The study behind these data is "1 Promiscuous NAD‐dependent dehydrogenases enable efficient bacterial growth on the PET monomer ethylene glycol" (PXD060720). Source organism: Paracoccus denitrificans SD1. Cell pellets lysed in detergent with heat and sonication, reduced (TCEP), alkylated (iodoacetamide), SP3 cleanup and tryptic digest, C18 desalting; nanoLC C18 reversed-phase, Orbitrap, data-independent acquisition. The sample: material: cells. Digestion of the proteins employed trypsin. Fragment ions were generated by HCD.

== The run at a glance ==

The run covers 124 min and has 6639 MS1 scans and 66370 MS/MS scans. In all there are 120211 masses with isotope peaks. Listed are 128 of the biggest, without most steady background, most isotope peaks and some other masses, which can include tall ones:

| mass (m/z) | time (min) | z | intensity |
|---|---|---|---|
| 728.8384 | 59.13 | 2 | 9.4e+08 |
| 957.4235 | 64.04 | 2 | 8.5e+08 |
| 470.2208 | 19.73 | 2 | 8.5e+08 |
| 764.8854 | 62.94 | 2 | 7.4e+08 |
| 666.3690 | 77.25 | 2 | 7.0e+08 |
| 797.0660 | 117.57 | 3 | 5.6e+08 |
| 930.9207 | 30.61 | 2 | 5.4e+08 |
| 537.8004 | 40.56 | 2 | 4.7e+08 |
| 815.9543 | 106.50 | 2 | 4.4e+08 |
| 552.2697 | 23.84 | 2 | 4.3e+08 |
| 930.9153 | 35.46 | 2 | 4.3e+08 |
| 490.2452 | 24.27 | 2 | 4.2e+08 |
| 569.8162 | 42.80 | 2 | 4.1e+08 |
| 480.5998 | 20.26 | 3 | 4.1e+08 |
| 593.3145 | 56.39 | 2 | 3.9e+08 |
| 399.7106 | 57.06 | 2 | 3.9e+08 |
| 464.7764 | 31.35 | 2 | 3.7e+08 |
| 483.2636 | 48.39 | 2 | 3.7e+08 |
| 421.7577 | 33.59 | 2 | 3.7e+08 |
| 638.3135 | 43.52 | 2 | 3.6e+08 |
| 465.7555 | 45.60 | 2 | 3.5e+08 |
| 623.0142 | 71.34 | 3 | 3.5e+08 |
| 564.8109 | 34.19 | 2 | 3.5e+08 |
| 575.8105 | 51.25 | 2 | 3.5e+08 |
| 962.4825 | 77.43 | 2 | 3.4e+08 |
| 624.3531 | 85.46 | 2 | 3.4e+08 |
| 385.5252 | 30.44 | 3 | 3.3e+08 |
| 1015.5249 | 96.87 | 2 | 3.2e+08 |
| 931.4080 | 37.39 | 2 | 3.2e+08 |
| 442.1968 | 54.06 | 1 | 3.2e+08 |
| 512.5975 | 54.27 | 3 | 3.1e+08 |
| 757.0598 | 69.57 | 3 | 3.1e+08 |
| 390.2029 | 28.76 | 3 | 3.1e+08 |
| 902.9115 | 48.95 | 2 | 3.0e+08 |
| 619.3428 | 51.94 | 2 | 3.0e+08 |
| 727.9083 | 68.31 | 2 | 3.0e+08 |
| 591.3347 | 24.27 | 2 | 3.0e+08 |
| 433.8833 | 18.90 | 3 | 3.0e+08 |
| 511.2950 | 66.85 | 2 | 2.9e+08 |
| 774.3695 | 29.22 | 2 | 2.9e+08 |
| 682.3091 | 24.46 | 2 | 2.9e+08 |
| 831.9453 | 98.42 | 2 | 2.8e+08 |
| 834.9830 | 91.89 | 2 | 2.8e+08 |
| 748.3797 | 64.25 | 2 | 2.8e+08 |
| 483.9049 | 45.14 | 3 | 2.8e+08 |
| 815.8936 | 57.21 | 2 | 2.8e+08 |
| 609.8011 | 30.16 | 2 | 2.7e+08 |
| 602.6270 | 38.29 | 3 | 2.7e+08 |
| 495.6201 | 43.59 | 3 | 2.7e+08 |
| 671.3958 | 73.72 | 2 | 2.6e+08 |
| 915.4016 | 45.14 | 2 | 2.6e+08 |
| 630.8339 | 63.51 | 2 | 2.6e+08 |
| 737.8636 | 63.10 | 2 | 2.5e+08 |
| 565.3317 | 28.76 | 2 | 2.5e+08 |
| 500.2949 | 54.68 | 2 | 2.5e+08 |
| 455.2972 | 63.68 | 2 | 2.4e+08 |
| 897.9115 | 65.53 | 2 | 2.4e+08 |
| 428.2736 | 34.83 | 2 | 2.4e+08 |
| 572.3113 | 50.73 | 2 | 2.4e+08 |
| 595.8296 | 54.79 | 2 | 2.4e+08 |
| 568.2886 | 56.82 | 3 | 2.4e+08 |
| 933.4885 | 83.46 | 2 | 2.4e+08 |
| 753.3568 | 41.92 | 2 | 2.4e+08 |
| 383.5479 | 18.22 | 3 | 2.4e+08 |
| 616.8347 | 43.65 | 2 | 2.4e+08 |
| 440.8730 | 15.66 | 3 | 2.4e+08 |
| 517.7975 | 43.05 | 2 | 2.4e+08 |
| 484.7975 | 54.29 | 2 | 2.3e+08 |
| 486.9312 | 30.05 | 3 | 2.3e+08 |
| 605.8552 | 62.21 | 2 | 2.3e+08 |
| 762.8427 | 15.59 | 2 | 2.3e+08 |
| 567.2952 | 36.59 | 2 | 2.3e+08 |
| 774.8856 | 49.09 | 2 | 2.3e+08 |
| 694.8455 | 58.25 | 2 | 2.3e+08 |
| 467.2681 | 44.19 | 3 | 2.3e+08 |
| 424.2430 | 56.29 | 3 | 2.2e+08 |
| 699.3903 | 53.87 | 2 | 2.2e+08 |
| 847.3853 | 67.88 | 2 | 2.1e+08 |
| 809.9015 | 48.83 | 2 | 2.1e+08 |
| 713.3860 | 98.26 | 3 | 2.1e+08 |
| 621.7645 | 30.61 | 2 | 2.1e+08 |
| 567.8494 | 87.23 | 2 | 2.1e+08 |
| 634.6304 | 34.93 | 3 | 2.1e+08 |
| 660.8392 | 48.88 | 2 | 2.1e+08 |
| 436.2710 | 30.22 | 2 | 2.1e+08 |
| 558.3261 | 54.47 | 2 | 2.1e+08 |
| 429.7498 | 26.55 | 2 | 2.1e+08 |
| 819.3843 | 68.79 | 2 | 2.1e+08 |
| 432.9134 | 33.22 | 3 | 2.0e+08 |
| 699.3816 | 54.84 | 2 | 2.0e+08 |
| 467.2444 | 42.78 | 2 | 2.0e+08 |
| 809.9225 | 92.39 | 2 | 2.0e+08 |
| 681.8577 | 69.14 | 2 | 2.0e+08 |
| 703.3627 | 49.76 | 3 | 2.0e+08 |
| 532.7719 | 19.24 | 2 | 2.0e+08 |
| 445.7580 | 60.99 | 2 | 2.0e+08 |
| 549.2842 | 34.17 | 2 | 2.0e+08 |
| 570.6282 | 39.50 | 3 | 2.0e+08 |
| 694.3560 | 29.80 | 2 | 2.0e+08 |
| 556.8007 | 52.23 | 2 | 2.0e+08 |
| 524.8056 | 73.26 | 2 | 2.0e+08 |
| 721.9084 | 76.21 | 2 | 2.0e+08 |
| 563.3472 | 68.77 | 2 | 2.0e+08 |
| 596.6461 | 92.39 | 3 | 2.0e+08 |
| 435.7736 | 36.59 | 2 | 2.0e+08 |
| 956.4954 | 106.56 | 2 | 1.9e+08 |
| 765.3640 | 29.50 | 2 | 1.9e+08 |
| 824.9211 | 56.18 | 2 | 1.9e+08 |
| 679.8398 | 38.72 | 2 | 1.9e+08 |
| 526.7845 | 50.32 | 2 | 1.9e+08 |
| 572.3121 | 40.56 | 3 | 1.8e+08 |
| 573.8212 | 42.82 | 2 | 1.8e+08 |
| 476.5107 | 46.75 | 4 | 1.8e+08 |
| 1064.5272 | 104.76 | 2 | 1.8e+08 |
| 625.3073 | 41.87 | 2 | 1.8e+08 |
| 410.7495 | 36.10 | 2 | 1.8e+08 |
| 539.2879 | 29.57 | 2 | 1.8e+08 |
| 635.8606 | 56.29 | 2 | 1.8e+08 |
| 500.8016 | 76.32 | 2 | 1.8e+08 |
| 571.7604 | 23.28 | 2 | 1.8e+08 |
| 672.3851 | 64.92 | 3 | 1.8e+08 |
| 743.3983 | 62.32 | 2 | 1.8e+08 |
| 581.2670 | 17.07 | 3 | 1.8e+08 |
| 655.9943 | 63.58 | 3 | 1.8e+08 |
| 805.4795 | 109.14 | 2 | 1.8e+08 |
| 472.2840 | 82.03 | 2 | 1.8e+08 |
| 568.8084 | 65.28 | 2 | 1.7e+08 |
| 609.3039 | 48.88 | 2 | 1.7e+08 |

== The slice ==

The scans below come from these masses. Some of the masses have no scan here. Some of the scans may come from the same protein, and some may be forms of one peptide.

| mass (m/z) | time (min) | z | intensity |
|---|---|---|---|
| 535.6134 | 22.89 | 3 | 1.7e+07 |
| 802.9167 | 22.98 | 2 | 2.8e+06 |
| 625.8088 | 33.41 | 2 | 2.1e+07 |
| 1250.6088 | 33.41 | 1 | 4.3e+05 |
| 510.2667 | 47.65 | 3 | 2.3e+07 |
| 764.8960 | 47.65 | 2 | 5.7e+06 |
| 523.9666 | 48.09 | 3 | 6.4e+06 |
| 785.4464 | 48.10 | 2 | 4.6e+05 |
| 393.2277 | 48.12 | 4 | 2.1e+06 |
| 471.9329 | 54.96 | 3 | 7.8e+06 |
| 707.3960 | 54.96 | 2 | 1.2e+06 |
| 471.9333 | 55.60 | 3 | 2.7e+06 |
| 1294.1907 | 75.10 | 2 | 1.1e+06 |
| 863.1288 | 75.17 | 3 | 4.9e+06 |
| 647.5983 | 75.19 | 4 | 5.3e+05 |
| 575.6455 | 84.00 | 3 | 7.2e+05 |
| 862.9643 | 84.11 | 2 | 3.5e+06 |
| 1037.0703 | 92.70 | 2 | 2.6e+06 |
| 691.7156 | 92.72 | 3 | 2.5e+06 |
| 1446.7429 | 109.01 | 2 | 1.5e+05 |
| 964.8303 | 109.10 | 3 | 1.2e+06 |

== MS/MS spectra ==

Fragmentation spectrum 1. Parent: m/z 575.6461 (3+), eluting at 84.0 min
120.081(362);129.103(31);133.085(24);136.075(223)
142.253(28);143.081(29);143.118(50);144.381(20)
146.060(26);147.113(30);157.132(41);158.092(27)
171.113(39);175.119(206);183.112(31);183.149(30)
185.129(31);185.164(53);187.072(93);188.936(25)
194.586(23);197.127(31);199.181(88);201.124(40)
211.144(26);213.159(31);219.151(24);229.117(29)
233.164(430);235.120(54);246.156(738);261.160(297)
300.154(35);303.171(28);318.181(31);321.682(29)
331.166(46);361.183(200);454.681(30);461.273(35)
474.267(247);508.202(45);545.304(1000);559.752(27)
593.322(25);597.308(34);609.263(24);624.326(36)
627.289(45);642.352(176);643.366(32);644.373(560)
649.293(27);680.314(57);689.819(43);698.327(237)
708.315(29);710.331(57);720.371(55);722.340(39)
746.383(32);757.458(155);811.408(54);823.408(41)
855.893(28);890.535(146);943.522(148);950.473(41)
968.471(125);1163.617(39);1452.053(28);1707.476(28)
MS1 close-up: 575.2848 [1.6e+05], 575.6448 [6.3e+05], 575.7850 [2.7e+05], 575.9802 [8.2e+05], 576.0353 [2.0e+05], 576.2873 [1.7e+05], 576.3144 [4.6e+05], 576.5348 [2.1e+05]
Match: IFVTTGYGELVALDAR
Match probability: 0.99
What each peak is:
- 545.30: y5
- 246.16: y2
- 644.37: y6
- 233.16: a2
- 120.08: Imm-F
- 261.16: b2
- 474.27: y4
- 136.08: Imm-Y
- 175.12: y1
- 361.18: y3
- 757.46: y7
- 943.52: y9
- 968.47: b9
- 187.07: internal-GE
- 185.16: internal-LV-CO
- 143.12: internal-VA-CO
- 157.13: internal-AL-CO
- 201.12: internal-VT
- 171.11: internal-VA
- 300.15: internal-GEL
- 461.27: b4
- 213.16: internal-LV
- 183.11: internal-VT-H2O
- 185.13: internal-AL
- 229.12: internal-LD
- 158.09: y1-NH3

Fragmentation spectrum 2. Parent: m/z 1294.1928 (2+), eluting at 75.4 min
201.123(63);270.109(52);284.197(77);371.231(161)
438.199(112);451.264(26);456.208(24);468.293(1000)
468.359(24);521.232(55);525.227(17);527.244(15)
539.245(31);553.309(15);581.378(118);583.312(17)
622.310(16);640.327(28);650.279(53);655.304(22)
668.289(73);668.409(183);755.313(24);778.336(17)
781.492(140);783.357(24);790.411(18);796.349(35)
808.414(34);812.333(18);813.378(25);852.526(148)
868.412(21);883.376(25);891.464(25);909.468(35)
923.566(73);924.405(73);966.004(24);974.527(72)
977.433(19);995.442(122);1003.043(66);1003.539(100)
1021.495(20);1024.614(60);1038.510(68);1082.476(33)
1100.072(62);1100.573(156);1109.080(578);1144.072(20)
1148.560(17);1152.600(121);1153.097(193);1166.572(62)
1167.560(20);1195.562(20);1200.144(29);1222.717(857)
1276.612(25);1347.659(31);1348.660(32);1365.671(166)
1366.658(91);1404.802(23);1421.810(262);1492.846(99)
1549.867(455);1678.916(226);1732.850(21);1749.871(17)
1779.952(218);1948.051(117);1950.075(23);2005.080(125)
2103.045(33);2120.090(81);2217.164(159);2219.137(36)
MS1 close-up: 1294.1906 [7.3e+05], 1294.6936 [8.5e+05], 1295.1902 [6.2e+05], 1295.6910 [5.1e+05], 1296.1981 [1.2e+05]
Match: AVLSPDGPATEGAQAPTTAALSLPPVR
Match probability: 0.99
What each peak is:
- 468.29: y4
- 1222.72: y12
- 1109.08: y23^2
- 1549.87: y16
- 1421.81: y14
- 1678.92: y17
- 1779.95: y18
- 1153.10: y24^2 iso1
- 668.41: y6
- 1365.67: b15
- 371.23: b4
- 2217.16: b24
- 1100.57: y23-NH3^2
- 852.53: y8
- 781.49: y7
- 2005.08: y21
- 1152.60: y24^2
- 581.38: y5
- 1948.05: y20
- 438.20: internal-PDGPA
- 1003.54: y21^2 iso1
- 1492.85: y15
- 2120.09: b23
- 284.20: b3
- 923.57: y9
- 974.53: y20^2
- 1038.51: b11
- 1003.04: y21^2
- 201.12: internal-LS
- 1100.07: y23-H2O^2
- 1166.57: b13
- 1024.61: y10
- 270.11: internal-PDG
- 909.47: b10
- 808.41: b9
- 2103.05: b23-NH3
- 1348.66: b15-H2O iso1
- 539.25: internal-PDGPAT
- 1347.66: b15-H2O
- 1200.14: y25-H2O^2
- 640.33: b7
- 451.26: y4-NH3
- 1276.61: b14-H2O
- 891.46: b10-H2O
- 966.00: y20-NH3^2
- 456.21: internal-PATEG
- 1404.80: y14-NH3
- 1144.07: y24-NH3^2
- 790.41: b9-H2O
- 583.31: b6
- 1148.56: b13-H2O
- 527.24: internal-PATEGA

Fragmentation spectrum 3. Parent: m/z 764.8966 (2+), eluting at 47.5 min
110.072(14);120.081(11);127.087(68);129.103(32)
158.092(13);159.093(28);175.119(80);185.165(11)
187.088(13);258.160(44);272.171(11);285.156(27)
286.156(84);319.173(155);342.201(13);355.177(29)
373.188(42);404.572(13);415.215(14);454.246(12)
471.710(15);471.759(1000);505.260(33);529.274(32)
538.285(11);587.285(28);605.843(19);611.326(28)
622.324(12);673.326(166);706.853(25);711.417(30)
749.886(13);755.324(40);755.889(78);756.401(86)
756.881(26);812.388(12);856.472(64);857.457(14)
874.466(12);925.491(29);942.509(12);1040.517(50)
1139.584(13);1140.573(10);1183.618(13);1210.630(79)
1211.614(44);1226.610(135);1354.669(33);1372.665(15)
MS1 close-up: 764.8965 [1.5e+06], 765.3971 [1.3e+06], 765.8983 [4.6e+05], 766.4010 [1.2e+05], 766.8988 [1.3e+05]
Match: VWSVDLRPAGESGR
Match probability: 0.99
What each peak is:
- 471.76: y9^2
- 673.33: y7
- 319.17: y3
- 1226.61: y12-NH3
- 286.16: b2
- 175.12: y1
- 1210.63: b11
- 755.89: p-H2O^2
- 856.47: b7
- 1040.52: y10-NH3
- 258.16: a2
- 373.19: b3
- 1354.67: b13
- 529.27: y10^2
- 925.49: y9-NH3
- 355.18: b3-H2O
- 587.29: b5
- 159.09: Imm-W
- 706.85: y13-NH3^2
- 415.22: y8^2
- 1139.58: y11-NH3
- 158.09: y1-NH3
- 942.51: y9
- 622.32: y12^2
- 454.25: b4-H2O

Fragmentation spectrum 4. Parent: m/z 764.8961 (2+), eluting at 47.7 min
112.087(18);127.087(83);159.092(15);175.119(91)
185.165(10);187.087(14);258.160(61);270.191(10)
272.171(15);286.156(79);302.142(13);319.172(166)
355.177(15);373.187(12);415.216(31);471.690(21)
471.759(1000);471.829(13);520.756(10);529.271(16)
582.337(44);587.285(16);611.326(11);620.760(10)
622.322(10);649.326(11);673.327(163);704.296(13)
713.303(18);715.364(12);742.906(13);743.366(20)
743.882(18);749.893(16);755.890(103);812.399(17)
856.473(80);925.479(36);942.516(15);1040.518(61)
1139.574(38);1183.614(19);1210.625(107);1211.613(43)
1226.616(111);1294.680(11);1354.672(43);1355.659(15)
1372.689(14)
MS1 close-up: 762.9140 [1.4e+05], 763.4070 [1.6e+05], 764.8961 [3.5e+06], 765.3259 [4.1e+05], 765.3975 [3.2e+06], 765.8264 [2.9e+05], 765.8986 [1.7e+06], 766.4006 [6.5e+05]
The same precursor as scan 3 and at about the same time. Shared peaks include that scan's y1, y3, y7, y8^2, y9, y9^2, y10^2 and y12^2.
Match: VWSVDLRPAGESGR
Match probability: 0.99
What each peak is:
- 471.76: y9^2
- 319.17: y3
- 673.33: y7
- 1226.62: y12-NH3
- 1210.63: b11
- 755.89: p-H2O^2
- 175.12: y1
- 856.47: b7
- 286.16: b2
- 1040.52: y10-NH3
- 258.16: a2
- 1354.67: b13
- 1139.57: y11-NH3
- 925.48: y9-NH3
- 415.22: y8^2
- 112.09: Imm-R-NH3
- 812.40: y8-NH3
- 587.29: b5
- 529.27: y10^2
- 159.09: Imm-W
- 942.52: y9
- 355.18: b3-H2O
- 302.14: y3-NH3
- 715.36: y13^2
- 373.19: b3
- 649.33: b12^2
- 270.19: internal-LR
- 622.32: y12^2
- 520.76: y10-NH3^2

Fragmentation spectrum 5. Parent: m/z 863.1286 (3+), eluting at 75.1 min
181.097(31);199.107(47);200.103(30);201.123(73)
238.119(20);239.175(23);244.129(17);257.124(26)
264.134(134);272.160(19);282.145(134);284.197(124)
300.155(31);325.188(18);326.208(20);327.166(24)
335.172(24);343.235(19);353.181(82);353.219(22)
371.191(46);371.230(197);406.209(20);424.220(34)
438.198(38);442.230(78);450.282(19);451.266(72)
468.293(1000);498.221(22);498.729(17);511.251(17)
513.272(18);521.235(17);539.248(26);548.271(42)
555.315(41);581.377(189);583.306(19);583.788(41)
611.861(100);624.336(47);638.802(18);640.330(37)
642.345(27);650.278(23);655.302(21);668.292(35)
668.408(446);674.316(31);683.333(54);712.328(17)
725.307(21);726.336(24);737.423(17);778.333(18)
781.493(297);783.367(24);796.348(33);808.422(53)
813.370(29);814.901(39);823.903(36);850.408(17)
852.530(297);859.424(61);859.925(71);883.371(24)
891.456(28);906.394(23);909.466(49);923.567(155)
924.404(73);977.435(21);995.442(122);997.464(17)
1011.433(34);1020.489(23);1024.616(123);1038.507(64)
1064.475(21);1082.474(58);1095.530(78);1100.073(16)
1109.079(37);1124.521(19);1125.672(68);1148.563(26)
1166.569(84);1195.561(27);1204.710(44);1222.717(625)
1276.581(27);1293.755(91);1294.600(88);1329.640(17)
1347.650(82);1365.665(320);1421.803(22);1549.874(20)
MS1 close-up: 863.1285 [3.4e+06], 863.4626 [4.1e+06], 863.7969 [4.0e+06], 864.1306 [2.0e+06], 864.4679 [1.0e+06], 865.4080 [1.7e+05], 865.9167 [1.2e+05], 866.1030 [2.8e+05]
Same neutral mass as scan 2, in a different charge state and at about the same time. Shared peaks include that scan's y7, y8, y9, y10, y12, y14, y16 and y23^2.
Match: AVLSPDGPATEGAQAPTTAALSLPPVR
Match probability: 0.99
What each peak is:
- 468.29: y4
- 1222.72: y12
- 668.41: y6
- 1365.67: b15
- 852.53: y8
- 781.49: y7
- 371.23: b4
- 581.38: y5
- 923.57: y9
- 282.15: internal-PTT-H2O
- 284.20: b3
- 1024.62: y10
- 611.86: y12^2
- 1293.76: y13
- 1166.57: b13
- 1347.65: b15-H2O
- 442.23: internal-PTTAA
- 1095.53: b12
- 201.12: internal-LS
- 451.27: y4-NH3
- 1125.67: y11
- 1038.51: b11
- 808.42: b9
- 909.47: b10
- 199.11: internal-PT
- 371.19: internal-APTT
- 1204.71: y12-H2O
- 555.32: a6
- 438.20: internal-PDGPA
- 640.33: b7
- 1109.08: y23^2
- 300.16: internal-PTT
- 181.10: internal-PT-H2O
- 200.10: internal-AQ
- 891.46: b10-H2O
- 539.25: internal-PDGPAT
- 1148.56: b13-H2O
- 257.12: internal-GAQ
- 327.17: internal-GPAT
- 1421.80: y14
- 353.22: b4-H2O
- 1549.87: y16
- 343.24: a4
- 450.28: y4-H2O
- 272.16: internal-ALS
- 583.31: b6
- 244.13: internal-TAA
- 1100.07: y23-H2O^2

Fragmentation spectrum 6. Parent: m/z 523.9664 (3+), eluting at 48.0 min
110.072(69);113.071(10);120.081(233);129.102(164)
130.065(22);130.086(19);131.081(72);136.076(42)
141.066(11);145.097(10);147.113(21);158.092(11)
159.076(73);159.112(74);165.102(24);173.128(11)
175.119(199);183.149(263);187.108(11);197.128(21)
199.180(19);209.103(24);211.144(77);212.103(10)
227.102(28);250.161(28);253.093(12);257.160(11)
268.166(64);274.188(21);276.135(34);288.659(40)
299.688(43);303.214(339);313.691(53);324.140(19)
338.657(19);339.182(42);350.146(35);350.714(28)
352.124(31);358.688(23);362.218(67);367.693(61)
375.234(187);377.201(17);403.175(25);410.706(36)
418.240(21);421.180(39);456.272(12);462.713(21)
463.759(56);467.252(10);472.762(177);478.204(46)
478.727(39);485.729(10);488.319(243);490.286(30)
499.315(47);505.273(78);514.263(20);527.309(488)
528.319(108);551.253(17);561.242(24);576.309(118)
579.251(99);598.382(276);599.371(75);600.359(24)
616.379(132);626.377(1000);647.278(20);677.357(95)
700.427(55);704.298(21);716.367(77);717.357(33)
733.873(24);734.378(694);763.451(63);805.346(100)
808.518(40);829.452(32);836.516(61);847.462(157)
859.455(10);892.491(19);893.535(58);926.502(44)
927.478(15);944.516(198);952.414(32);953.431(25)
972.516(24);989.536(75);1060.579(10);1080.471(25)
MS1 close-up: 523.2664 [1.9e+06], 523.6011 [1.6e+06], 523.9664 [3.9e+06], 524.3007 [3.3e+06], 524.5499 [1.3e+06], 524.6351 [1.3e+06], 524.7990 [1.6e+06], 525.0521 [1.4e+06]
Match: RLWAVPIGTASDKR
Match probability: 0.99
What each peak is:
- 626.38: b5
- 734.38: y7
- 527.31: b4
- 303.21: y2
- 598.38: a5
- 183.15: internal-PI-CO
- 175.12: y1
- 944.52: y9
- 472.76: y9^2
- 847.46: y8
- 576.31: y5
- 677.36: y6
- 505.27: y4
- 716.37: y7-H2O
- 211.14: internal-PI
- 159.08: internal-GT
- 131.08: internal-GT-CO
- 362.22: b6^2
- 268.17: internal-AVP
- 367.69: y7^2
- 836.52: b7
- 893.54: b8
- 463.76: y9-H2O^2
- 313.69: b5^2
- 499.32: a4
- 926.50: y9-H2O
- 339.18: y6^2
- 808.52: a7
- 288.66: y5^2
- 717.36: y7-NH3
- 829.45: y8-H2O
- 358.69: y7-H2O^2
- 418.24: y3
- 197.13: internal-VP
- 456.27: b3
- 158.09: y1-NH3
- 141.07: internal-GT-H2O

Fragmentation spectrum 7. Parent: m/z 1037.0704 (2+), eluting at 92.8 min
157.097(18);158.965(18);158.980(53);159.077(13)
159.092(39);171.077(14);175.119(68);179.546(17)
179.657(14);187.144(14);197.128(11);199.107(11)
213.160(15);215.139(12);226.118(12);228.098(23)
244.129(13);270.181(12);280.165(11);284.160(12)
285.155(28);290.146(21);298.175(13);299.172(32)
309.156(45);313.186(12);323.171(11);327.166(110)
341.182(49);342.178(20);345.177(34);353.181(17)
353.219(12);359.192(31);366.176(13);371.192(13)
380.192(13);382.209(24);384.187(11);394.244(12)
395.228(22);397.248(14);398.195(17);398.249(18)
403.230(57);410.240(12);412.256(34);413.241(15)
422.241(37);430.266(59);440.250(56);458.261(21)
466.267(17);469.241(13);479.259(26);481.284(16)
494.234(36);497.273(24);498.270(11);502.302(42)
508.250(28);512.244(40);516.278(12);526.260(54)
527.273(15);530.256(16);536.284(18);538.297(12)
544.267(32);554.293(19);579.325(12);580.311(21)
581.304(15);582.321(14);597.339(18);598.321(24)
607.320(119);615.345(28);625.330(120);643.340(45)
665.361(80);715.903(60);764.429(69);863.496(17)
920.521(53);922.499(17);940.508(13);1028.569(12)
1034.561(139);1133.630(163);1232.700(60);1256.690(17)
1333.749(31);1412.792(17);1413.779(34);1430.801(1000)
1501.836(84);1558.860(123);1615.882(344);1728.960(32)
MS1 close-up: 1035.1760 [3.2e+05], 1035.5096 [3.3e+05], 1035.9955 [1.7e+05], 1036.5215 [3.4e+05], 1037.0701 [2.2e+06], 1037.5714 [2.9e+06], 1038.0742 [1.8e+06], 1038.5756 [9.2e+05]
Match: VGSTIGGAPTVVNGVVYVLDR
Match probability: 0.99
What each peak is:
- 1430.80: y13
- 1615.88: y16
- 1133.63: y10
- 1034.56: y9
- 1558.86: y15
- 625.33: b8-H2O
- 327.17: b4-H2O
- 1501.84: y14
- 665.36: y5
- 764.43: y6
- 175.12: y1
- 1232.70: y11
- 715.90: y13^2
- 430.27: a5
- 403.23: y3
- 440.25: b5-H2O
- 920.52: y8
- 643.34: b8
- 502.30: y4
- 1413.78: y13-NH3
- 345.18: b4
- 1728.96: y17
- 299.17: internal-IGGA
- 359.19: internal-GSTI
- 1333.75: y12
- 615.35: a8
- 497.27: b6-H2O
- 458.26: b5
- 290.15: y2
- 554.29: b7-H2O
- 157.10: b2
- 922.50: b11-H2O
- 1412.79: y13-H2O
- 863.50: y7
- 213.16: internal-VL
- 187.14: internal-TI-CO
- 244.13: b3
- 940.51: b11
- 298.18: internal-PTV
- 226.12: b3-H2O
- 215.14: internal-TI
- 313.19: internal-VVN
- 197.13: internal-TI-H2O
- 280.17: internal-PTV-H2O
- 199.11: internal-PT

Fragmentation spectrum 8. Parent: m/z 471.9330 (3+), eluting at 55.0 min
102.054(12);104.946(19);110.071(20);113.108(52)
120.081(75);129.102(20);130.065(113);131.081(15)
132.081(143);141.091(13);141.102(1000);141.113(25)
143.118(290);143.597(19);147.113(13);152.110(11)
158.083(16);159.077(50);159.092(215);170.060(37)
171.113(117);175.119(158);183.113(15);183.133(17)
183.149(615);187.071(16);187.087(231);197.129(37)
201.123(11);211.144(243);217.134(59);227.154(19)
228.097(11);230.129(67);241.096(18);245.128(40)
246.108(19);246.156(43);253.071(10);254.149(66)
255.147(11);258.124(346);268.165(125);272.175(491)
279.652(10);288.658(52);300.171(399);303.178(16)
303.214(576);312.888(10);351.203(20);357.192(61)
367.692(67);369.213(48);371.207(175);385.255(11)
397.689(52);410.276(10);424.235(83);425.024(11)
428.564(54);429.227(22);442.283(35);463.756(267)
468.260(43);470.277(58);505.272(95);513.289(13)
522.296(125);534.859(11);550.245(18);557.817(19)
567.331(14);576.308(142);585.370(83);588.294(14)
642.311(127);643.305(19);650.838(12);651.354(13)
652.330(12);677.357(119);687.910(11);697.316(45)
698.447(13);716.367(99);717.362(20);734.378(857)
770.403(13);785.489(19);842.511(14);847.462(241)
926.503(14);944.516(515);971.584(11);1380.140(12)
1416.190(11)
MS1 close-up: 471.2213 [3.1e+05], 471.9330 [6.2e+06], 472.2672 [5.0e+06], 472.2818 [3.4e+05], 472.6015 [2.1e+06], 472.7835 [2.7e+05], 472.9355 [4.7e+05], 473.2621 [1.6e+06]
Against scan 6, this peptide measures about 156.10 Da lighter. Shared peaks include that scan's y4, y5, y5^2, y6, y7, y7^2, y8 and y9. Moved by the same mass: that scan's b3 to 300.17 (b2 here), b4 to 371.21 (b3 here), b5 to 470.28 (b4 here).
Match: LWAVPIGTASDKR
Match probability: 0.99
What each peak is:
- 734.38: y7
- 183.15: internal-PI-CO
- 303.21: y2
- 944.52: y9
- 272.18: a2
- 300.17: b2
- 258.12: internal-WA
- 143.12: internal-AV-CO
- 463.76: y9-H2O^2
- 211.14: internal-PI
- 847.46: y8
- 159.09: Imm-W
- 371.21: b3
- 175.12: y1
- 576.31: y5
- 268.17: internal-AVP
- 522.30: y10^2
- 677.36: y6
- 171.11: internal-AV
- 716.37: y7-H2O
- 505.27: y4
- 424.24: y8^2
- 230.13: internal-WA-CO
- 367.69: y7^2
- 357.19: internal-WAV
- 470.28: b4
- 288.66: y5^2
- 159.08: internal-GT
- 369.21: internal-PIGT
- 197.13: internal-VP
- 442.28: a4
- 557.82: y11^2
- 143.60: y2-NH3^2
- 131.08: internal-GT-CO
- 926.50: y9-H2O
- 567.33: b5
- 513.29: y10-H2O^2
- 152.11: y2^2
- 279.65: y5-H2O^2

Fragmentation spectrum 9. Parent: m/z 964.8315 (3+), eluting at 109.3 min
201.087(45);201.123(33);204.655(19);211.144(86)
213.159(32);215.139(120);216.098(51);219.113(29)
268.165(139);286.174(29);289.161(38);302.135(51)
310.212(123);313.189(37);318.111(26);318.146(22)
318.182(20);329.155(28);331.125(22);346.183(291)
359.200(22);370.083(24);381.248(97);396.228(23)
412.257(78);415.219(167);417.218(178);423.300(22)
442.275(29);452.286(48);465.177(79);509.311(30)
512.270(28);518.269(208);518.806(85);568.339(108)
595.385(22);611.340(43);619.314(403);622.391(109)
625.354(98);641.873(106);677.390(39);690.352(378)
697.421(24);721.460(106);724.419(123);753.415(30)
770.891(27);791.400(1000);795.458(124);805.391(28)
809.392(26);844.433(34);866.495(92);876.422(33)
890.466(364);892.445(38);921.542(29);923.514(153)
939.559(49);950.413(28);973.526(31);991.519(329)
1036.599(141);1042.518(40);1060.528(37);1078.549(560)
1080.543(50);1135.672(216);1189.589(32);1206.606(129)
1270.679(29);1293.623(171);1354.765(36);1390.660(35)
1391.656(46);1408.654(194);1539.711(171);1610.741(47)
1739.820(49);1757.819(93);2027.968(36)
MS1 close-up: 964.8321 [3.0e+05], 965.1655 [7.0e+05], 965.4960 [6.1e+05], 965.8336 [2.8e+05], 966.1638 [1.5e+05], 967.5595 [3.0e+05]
Match: ITAEPIVAAGLVFAMDSQSTVTATTAGGGR
Match probability: 0.99
What each peak is:
- 791.40: y9
- 1078.55: y12
- 619.31: y7
- 690.35: y8
- 890.47: y10
- 991.52: y11
- 346.18: y4
- 1135.67: b12
- 518.27: y6
- 1408.65: y15
- 417.22: y5
- 1293.62: y14
- 1539.71: y16
- 415.22: b4
- 923.51: b10
- 1036.60: b11
- 268.17: b3-H2O
- 1206.61: y13
- 795.46: b8
- 724.42: b7
- 310.21: internal-PIV
- 215.14: b2
- 625.35: b6
- 381.25: internal-PIVA
- 1757.82: y18
- 866.50: b9
- 211.14: internal-PI
- 465.18: internal-FAMD
- 302.14: internal-TAE
- 216.10: internal-SQ
- 1739.82: y18-H2O
- 452.29: internal-PIVAA
- 1610.74: y17
- 1391.66: y15-NH3
- 201.09: internal-AE
- 289.16: y3
- 1060.53: y12-H2O
- 1390.66: y15-H2O
- 201.12: internal-TV
- 213.16: internal-IV
- 1189.59: y13-NH3
- 219.11: internal-FA
- 286.17: b3
- 512.27: b5
- 329.16: y4-NH3
- 318.11: internal-AMD
- 331.13: internal-DSQ
- 318.18: internal-VFA

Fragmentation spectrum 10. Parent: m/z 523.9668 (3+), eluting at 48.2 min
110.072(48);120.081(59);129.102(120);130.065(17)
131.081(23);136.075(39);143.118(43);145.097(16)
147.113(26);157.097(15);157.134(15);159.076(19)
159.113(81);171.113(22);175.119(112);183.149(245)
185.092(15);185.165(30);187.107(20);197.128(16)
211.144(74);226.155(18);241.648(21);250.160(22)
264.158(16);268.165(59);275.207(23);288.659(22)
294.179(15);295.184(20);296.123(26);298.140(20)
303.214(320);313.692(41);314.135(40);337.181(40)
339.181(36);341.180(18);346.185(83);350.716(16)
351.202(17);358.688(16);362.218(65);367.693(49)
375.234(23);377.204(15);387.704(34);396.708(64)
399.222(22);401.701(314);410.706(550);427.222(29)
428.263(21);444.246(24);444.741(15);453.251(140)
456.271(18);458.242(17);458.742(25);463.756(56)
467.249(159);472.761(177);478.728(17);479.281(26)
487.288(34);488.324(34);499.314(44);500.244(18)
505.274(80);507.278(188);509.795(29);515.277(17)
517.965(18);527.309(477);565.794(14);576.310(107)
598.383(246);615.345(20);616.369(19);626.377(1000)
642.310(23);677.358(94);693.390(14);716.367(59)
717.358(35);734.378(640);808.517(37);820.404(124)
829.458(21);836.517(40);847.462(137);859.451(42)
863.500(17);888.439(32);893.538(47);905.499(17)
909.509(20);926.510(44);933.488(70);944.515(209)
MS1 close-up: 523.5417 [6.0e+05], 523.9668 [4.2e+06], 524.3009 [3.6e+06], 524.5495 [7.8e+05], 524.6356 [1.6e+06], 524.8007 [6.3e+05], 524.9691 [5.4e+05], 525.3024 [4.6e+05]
The same precursor as scan 6 and at about the same time. The peaks in common include that scan's y5^2, y6, y6^2, y7, y7^2, y8, y9 and y9^2.
Match: RLWAVPIGTASDKR
Match probability: 0.99
What each peak is:
- 626.38: b5
- 734.38: y7
- 527.31: b4
- 303.21: y2
- 598.38: a5
- 183.15: internal-PI-CO
- 944.52: y9
- 472.76: y9^2
- 847.46: y8
- 175.12: y1
- 576.31: y5
- 677.36: y6
- 505.27: y4
- 211.14: internal-PI
- 362.22: b6^2
- 716.37: y7-H2O
- 268.17: internal-AVP
- 463.76: y9-H2O^2
- 367.69: y7^2
- 893.54: b8
- 926.51: y9-H2O
- 499.31: a4
- 143.12: internal-AV-CO
- 313.69: b5^2
- 836.52: b7
- 808.52: a7
- 339.18: y6^2
- 717.36: y7-NH3
- 131.08: internal-GT-CO
- 171.11: internal-AV
- 288.66: y5^2
- 829.46: y8-H2O
- 159.08: internal-GT
- 517.97: p-H2O^3
- 456.27: b3
- 358.69: y7-H2O^2
- 197.13: internal-VP
- 264.16: b4^2

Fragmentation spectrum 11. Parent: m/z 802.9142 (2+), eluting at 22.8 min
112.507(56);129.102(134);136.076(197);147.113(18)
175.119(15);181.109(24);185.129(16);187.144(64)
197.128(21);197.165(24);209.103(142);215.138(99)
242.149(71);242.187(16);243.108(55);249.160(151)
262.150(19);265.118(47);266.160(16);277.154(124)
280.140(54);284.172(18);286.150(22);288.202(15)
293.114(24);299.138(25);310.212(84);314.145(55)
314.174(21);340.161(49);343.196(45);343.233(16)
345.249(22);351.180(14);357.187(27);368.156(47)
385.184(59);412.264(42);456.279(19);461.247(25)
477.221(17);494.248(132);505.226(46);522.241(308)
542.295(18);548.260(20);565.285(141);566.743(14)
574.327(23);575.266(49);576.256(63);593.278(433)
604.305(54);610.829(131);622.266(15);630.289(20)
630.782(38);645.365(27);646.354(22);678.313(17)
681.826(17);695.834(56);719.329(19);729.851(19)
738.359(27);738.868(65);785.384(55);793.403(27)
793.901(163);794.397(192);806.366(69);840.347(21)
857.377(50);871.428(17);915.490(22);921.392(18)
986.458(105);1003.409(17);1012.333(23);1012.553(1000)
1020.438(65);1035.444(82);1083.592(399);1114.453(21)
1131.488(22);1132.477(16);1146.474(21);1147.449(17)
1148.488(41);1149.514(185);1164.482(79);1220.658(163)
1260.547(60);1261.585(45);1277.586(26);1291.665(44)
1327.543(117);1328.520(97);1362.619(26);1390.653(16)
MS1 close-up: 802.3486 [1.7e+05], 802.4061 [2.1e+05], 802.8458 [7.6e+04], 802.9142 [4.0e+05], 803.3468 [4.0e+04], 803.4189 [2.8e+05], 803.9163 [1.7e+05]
Match: AGNAAHAPGNVALGAGTR
Match probability: 0.99
What each peak is:
- 1012.55: y11
- 593.28: b7
- 1083.59: y12
- 522.24: b6
- 794.40: p-NH3^2
- 1220.66: y13
- 793.90: p-H2O^2
- 209.10: internal-AH
- 565.29: a7
- 494.25: a6
- 610.83: y13^2
- 242.15: internal-ALG
- 576.26: b7-NH3
- 385.18: b5
- 243.11: b3
- 314.15: b4
- 280.14: internal-AAH
- 575.27: b7-H2O
- 340.16: internal-APGN
- 368.16: b5-NH3
- 1291.67: y14
- 357.19: a5
- 645.37: y7
- 461.25: y5
- 181.11: internal-AH-CO
- 574.33: y6
- 286.15: a4
- 646.35: y14^2
- 915.49: y10
- 542.30: y12^2
- 185.13: internal-AL
- 175.12: y1

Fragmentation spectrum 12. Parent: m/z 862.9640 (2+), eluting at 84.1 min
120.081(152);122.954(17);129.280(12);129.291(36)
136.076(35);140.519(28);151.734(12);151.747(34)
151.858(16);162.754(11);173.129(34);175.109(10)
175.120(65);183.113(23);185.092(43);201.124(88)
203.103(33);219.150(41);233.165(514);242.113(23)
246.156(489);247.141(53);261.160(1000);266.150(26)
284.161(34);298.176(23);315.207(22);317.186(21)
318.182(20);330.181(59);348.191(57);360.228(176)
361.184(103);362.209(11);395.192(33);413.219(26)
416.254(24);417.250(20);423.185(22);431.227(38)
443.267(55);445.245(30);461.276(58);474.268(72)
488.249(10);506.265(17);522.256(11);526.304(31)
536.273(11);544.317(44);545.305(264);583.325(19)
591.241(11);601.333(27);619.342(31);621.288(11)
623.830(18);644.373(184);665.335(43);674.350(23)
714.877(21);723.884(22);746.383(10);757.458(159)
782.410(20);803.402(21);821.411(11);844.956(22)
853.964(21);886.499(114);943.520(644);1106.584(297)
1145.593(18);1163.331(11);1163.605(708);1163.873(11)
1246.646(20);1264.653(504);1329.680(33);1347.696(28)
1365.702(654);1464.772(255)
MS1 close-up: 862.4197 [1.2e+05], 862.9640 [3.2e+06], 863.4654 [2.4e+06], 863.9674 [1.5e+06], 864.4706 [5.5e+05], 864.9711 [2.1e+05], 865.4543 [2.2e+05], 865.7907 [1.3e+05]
Same neutral mass as scan 1, in a different charge state and at about the same time. Recurring here: that scan's y1, y2, y3, y4, y5, y6, y7 and y9.
Match: IFVTTGYGELVALDAR
Match probability: 0.99
What each peak is:
- 261.16: b2
- 1163.61: y11
- 1365.70: y13
- 943.52: y9
- 233.17: a2
- 1264.65: y12
- 246.16: y2
- 1106.58: y10
- 545.31: y5
- 1464.77: y14
- 644.37: y6
- 360.23: b3
- 757.46: y7
- 120.08: Imm-F
- 886.50: y8
- 361.18: y3
- 201.12: internal-VT
- 474.27: y4
- 175.12: y1
- 330.18: internal-FVT-H2O
- 461.28: b4
- 348.19: internal-FVT
- 443.27: b4-H2O
- 544.32: b5-H2O
- 185.09: internal-TT-H2O
- 136.08: Imm-Y
- 173.13: internal-VT-CO
- 203.10: internal-TT
- 619.34: b6
- 1347.70: y13-H2O
- 601.33: b6-H2O
- 674.35: y13-H2O^2
- 183.11: internal-VT-H2O
- 423.19: internal-TTGY
- 723.88: y14-H2O^2
- 853.96: p-H2O^2
- 1246.65: y12-H2O
- 782.41: b7
- 1145.59: y11-H2O
- 623.83: y12-H2O^2
- 175.11: internal-TT-CO

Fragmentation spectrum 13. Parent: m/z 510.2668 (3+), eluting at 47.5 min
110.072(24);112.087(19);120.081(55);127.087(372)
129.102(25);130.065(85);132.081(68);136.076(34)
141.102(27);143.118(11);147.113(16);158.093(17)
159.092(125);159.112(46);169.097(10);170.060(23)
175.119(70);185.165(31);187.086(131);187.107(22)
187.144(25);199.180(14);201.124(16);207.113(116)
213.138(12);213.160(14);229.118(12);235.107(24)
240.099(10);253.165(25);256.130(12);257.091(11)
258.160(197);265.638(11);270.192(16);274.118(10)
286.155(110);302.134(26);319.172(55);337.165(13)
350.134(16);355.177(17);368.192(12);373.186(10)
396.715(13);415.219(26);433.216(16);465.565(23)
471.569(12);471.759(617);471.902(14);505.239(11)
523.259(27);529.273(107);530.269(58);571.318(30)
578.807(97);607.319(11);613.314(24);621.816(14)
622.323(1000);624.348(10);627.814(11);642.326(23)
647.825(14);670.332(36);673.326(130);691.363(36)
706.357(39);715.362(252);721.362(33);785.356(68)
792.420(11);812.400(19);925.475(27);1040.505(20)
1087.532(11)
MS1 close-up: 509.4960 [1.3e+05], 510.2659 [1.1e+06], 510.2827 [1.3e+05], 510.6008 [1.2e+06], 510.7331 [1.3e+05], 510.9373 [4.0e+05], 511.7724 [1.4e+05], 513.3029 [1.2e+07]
The same neutral mass as scan 3, at another charge and at about the same time. The peaks in common include that scan's b3, y1, y3, y7, y8^2, y9^2, y10^2 and y12^2.
Match: VWSVDLRPAGESGR
Match probability: 0.99
What each peak is:
- 622.32: y12^2
- 471.76: y9^2
- 715.36: y13^2
- 258.16: a2
- 673.33: y7
- 159.09: Imm-W
- 286.16: b2
- 529.27: y10^2
- 578.81: y11^2
- 175.12: y1
- 319.17: y3
- 159.11: internal-SV-CO
- 706.36: y13-H2O^2
- 141.10: internal-PA-CO
- 302.13: internal-SVD
- 415.22: y8^2
- 613.31: y12-H2O^2
- 187.11: internal-SV
- 1040.51: y10-NH3
- 112.09: Imm-R-NH3
- 812.40: y8-NH3
- 355.18: b3-H2O
- 158.09: y1-NH3
- 201.12: internal-DL-CO
- 270.19: internal-LR
- 337.17: y7^2
- 229.12: internal-DL
- 505.24: y5
- 274.12: internal-WS
- 169.10: internal-PA
- 373.19: b3

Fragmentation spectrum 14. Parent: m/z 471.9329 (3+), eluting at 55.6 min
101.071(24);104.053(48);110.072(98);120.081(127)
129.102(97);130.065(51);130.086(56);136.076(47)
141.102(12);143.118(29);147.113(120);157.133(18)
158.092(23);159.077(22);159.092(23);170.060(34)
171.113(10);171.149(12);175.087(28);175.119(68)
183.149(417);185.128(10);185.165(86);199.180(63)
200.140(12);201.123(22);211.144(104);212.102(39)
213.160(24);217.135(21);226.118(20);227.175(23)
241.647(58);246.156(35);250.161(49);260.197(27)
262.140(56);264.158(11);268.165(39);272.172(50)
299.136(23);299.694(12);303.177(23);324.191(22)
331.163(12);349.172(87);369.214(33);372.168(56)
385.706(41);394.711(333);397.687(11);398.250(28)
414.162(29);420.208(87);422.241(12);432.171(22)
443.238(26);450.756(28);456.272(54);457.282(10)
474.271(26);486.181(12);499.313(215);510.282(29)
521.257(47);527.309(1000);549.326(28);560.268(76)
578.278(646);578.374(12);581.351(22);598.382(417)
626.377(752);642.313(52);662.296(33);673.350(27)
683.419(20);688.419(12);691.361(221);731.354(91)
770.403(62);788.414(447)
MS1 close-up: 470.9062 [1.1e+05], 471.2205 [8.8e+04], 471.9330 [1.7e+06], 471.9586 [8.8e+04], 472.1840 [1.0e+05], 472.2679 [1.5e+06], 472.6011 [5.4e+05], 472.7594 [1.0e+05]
Relative to scan 6, this peptide measures about 156.10 Da lighter. The peaks in common include that scan's b3, b4 and b5. Moved by the same mass: that scan's y2 to 147.11 (y1 here), y3 to 262.14 (y2 here), y4 to 349.17 (y3 here), y5 to 420.21 (y4 here), y6 to 521.26 (y5 here).
Match: RLWAVPIGTASDK
Match probability: 0.99
What each peak is:
- 527.31: b4
- 626.38: b5
- 578.28: y6
- 788.41: y8
- 183.15: internal-PI-CO
- 598.38: a5
- 394.71: y8^2
- 691.36: y7
- 499.31: a4
- 147.11: y1
- 211.14: internal-PI
- 129.10: y1-H2O
- 349.17: y3
- 420.21: y4
- 560.27: y6-H2O
- 770.40: y8-H2O
- 130.09: y1-NH3
- 262.14: y2
- 456.27: b3
- 521.26: y5
- 385.71: y8-H2O^2
- 268.17: internal-AVP
- 369.21: internal-PIGT
- 143.12: internal-AV-CO
- 510.28: b4-NH3
- 175.09: y3^2
- 673.35: y7-H2O
- 159.09: Imm-W
- 159.08: internal-GT
- 331.16: y3-H2O
- 264.16: b4^2
- 171.11: internal-AV

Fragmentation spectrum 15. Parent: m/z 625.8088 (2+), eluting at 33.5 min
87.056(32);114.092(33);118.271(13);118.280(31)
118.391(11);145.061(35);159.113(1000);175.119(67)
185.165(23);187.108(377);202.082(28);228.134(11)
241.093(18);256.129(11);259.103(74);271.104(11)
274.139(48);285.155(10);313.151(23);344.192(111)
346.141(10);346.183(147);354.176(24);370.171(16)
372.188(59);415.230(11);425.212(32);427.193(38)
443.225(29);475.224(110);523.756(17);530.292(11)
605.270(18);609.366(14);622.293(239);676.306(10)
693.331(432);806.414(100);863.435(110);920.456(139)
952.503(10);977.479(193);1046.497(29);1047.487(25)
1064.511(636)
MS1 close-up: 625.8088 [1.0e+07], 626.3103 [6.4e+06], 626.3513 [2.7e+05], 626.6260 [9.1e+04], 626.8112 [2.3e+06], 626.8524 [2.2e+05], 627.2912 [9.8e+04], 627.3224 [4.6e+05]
Match: SVSGGGLAFEGNR
Match probability: 0.99
What each peak is:
- 159.11: a2
- 1064.51: y11
- 693.33: y6
- 187.11: b2
- 622.29: y5
- 977.48: y10
- 346.18: y3
- 920.46: y9
- 475.22: y4
- 863.44: y8
- 806.41: y7
- 259.10: internal-SGGG
- 175.12: y1
- 274.14: b3
- 427.19: b6-H2O
- 145.06: internal-SG
- 87.06: Imm-N
- 1046.50: y11-H2O
- 202.08: internal-SGG
- 1047.49: y11-NH3
- 313.15: b4-H2O
- 605.27: y5-NH3
- 523.76: y11-H2O^2
- 370.17: b5-H2O
- 228.13: internal-GGL
- 256.13: b3-H2O
- 676.31: y6-NH3
- 285.16: internal-GGGL

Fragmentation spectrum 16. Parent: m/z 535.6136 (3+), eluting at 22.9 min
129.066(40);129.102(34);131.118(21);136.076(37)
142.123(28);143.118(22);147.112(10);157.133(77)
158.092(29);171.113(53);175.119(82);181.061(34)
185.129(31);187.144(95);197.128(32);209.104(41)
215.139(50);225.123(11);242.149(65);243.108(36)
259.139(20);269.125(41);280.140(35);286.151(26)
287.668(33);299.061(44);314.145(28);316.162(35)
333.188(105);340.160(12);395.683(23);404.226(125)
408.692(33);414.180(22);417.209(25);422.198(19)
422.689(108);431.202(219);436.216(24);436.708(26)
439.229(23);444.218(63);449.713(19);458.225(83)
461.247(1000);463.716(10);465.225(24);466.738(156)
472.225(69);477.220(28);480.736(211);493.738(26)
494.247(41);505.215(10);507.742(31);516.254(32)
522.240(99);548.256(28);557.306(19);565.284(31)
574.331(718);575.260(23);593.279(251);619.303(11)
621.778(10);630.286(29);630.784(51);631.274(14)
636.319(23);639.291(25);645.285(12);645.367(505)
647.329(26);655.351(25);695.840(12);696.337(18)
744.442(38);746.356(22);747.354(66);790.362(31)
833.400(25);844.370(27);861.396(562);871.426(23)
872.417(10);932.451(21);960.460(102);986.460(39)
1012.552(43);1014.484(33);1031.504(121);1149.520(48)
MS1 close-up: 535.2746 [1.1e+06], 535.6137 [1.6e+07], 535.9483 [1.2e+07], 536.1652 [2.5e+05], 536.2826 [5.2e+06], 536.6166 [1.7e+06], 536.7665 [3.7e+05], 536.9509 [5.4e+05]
Same neutral mass as scan 11, in a different charge state and at about the same time. The peaks in common include that scan's b4, b6, b7, y1, y5, y6, y7 and y11.
Match: AGNAAHAPGNVALGAGTR
Match probability: 0.99
What each peak is:
- 461.25: y5
- 574.33: y6
- 861.40: b10
- 645.37: y7
- 593.28: b7
- 431.20: b10^2
- 480.74: b11^2
- 404.23: y4
- 1031.50: b12
- 422.69: b10-NH3^2
- 333.19: y3
- 960.46: b11
- 522.24: b6
- 175.12: y1
- 157.13: internal-AL-CO
- 472.23: b11-NH3^2
- 747.35: b9
- 242.15: internal-ALG
- 444.22: y5-NH3
- 171.11: internal-VA
- 1012.55: y11
- 269.13: internal-PGN
- 494.25: a6
- 209.10: internal-AH
- 129.07: b2
- 744.44: y8
- 243.11: b3
- 316.16: y3-NH3
- 280.14: internal-AAH
- 287.67: y6^2
- 1014.48: b12-NH3
- 516.25: b12^2
- 565.28: a7
- 185.13: internal-AL
- 507.74: b12-NH3^2
- 158.09: y1-NH3
- 314.15: b4
- 844.37: b10-NH3
- 286.15: a4
- 833.40: a10
- 439.23: internal-PGNVA
- 143.12: internal-VA-CO
- 259.14: y2-NH3
- 422.20: b10-H2O^2
- 557.31: y6-NH3
- 340.16: internal-APGN
- 505.22: b6-NH3

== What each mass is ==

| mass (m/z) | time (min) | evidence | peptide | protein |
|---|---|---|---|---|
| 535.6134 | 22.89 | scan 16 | AGNAAHAPGNVALGAGTR | Pyrrolo-quinoline quinone (A1B4R9) |
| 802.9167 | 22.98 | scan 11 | AGNAAHAPGNVALGAGTR | Pyrrolo-quinoline quinone (A1B4R9) |
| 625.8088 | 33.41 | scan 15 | SVSGGGLAFEGNR | Pyrrolo-quinoline quinone (A1B4R9) |
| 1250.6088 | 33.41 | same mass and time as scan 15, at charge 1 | SVSGGGLAFEGNR | Pyrrolo-quinoline quinone (A1B4R9) |
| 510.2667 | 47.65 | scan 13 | VWSVDLRPAGESGR | Pyrrolo-quinoline quinone (A1B4R9) |
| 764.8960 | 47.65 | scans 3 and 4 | VWSVDLRPAGESGR | Pyrrolo-quinoline quinone (A1B4R9) |
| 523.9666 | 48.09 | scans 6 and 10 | RLWAVPIGTASDKR | Pyrrolo-quinoline quinone (A1B4R9) |
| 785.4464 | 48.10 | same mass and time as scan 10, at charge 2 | RLWAVPIGTASDKR | Pyrrolo-quinoline quinone (A1B4R9) |
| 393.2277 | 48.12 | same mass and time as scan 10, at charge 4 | RLWAVPIGTASDKR | Pyrrolo-quinoline quinone (A1B4R9) |
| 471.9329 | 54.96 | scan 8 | LWAVPIGTASDKR | Pyrrolo-quinoline quinone (A1B4R9) |
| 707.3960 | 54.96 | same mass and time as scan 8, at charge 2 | LWAVPIGTASDKR | Pyrrolo-quinoline quinone (A1B4R9) |
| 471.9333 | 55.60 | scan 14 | RLWAVPIGTASDK | Pyrrolo-quinoline quinone (A1B4R9) |
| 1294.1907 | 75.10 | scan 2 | AVLSPDGPATEGAQAPTTAALSLPPVR | Pyrrolo-quinoline quinone (A1B4R9) |
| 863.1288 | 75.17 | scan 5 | AVLSPDGPATEGAQAPTTAALSLPPVR | Pyrrolo-quinoline quinone (A1B4R9) |
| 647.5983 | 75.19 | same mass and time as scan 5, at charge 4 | AVLSPDGPATEGAQAPTTAALSLPPVR | Pyrrolo-quinoline quinone (A1B4R9) |
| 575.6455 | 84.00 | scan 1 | IFVTTGYGELVALDAR | Pyrrolo-quinoline quinone (A1B4R9) |
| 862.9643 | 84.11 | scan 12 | IFVTTGYGELVALDAR | Pyrrolo-quinoline quinone (A1B4R9) |
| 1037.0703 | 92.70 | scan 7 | VGSTIGGAPTVVNGVVYVLDR | Pyrrolo-quinoline quinone (A1B4R9) |
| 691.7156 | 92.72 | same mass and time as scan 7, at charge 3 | VGSTIGGAPTVVNGVVYVLDR | Pyrrolo-quinoline quinone (A1B4R9) |
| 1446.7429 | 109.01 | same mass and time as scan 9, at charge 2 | ITAEPIVAAGLVFAMDSQSTVTATTAGGGR | Pyrrolo-quinoline quinone (A1B4R9) |
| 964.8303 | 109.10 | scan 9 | ITAEPIVAAGLVFAMDSQSTVTATTAGGGR | Pyrrolo-quinoline quinone (A1B4R9) |

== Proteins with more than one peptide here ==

- Scans 1, 2, 3, 4, 5, 6, 7, 8, 9, 10, 11, 12, 13, 14, 15 and 16: 10 peptides of Pyrrolo-quinoline quinone (Pden_2426, A1B4R9). These scans cover residues 35-61, 70-101, 104-176 and 186-206 of its 440 residues.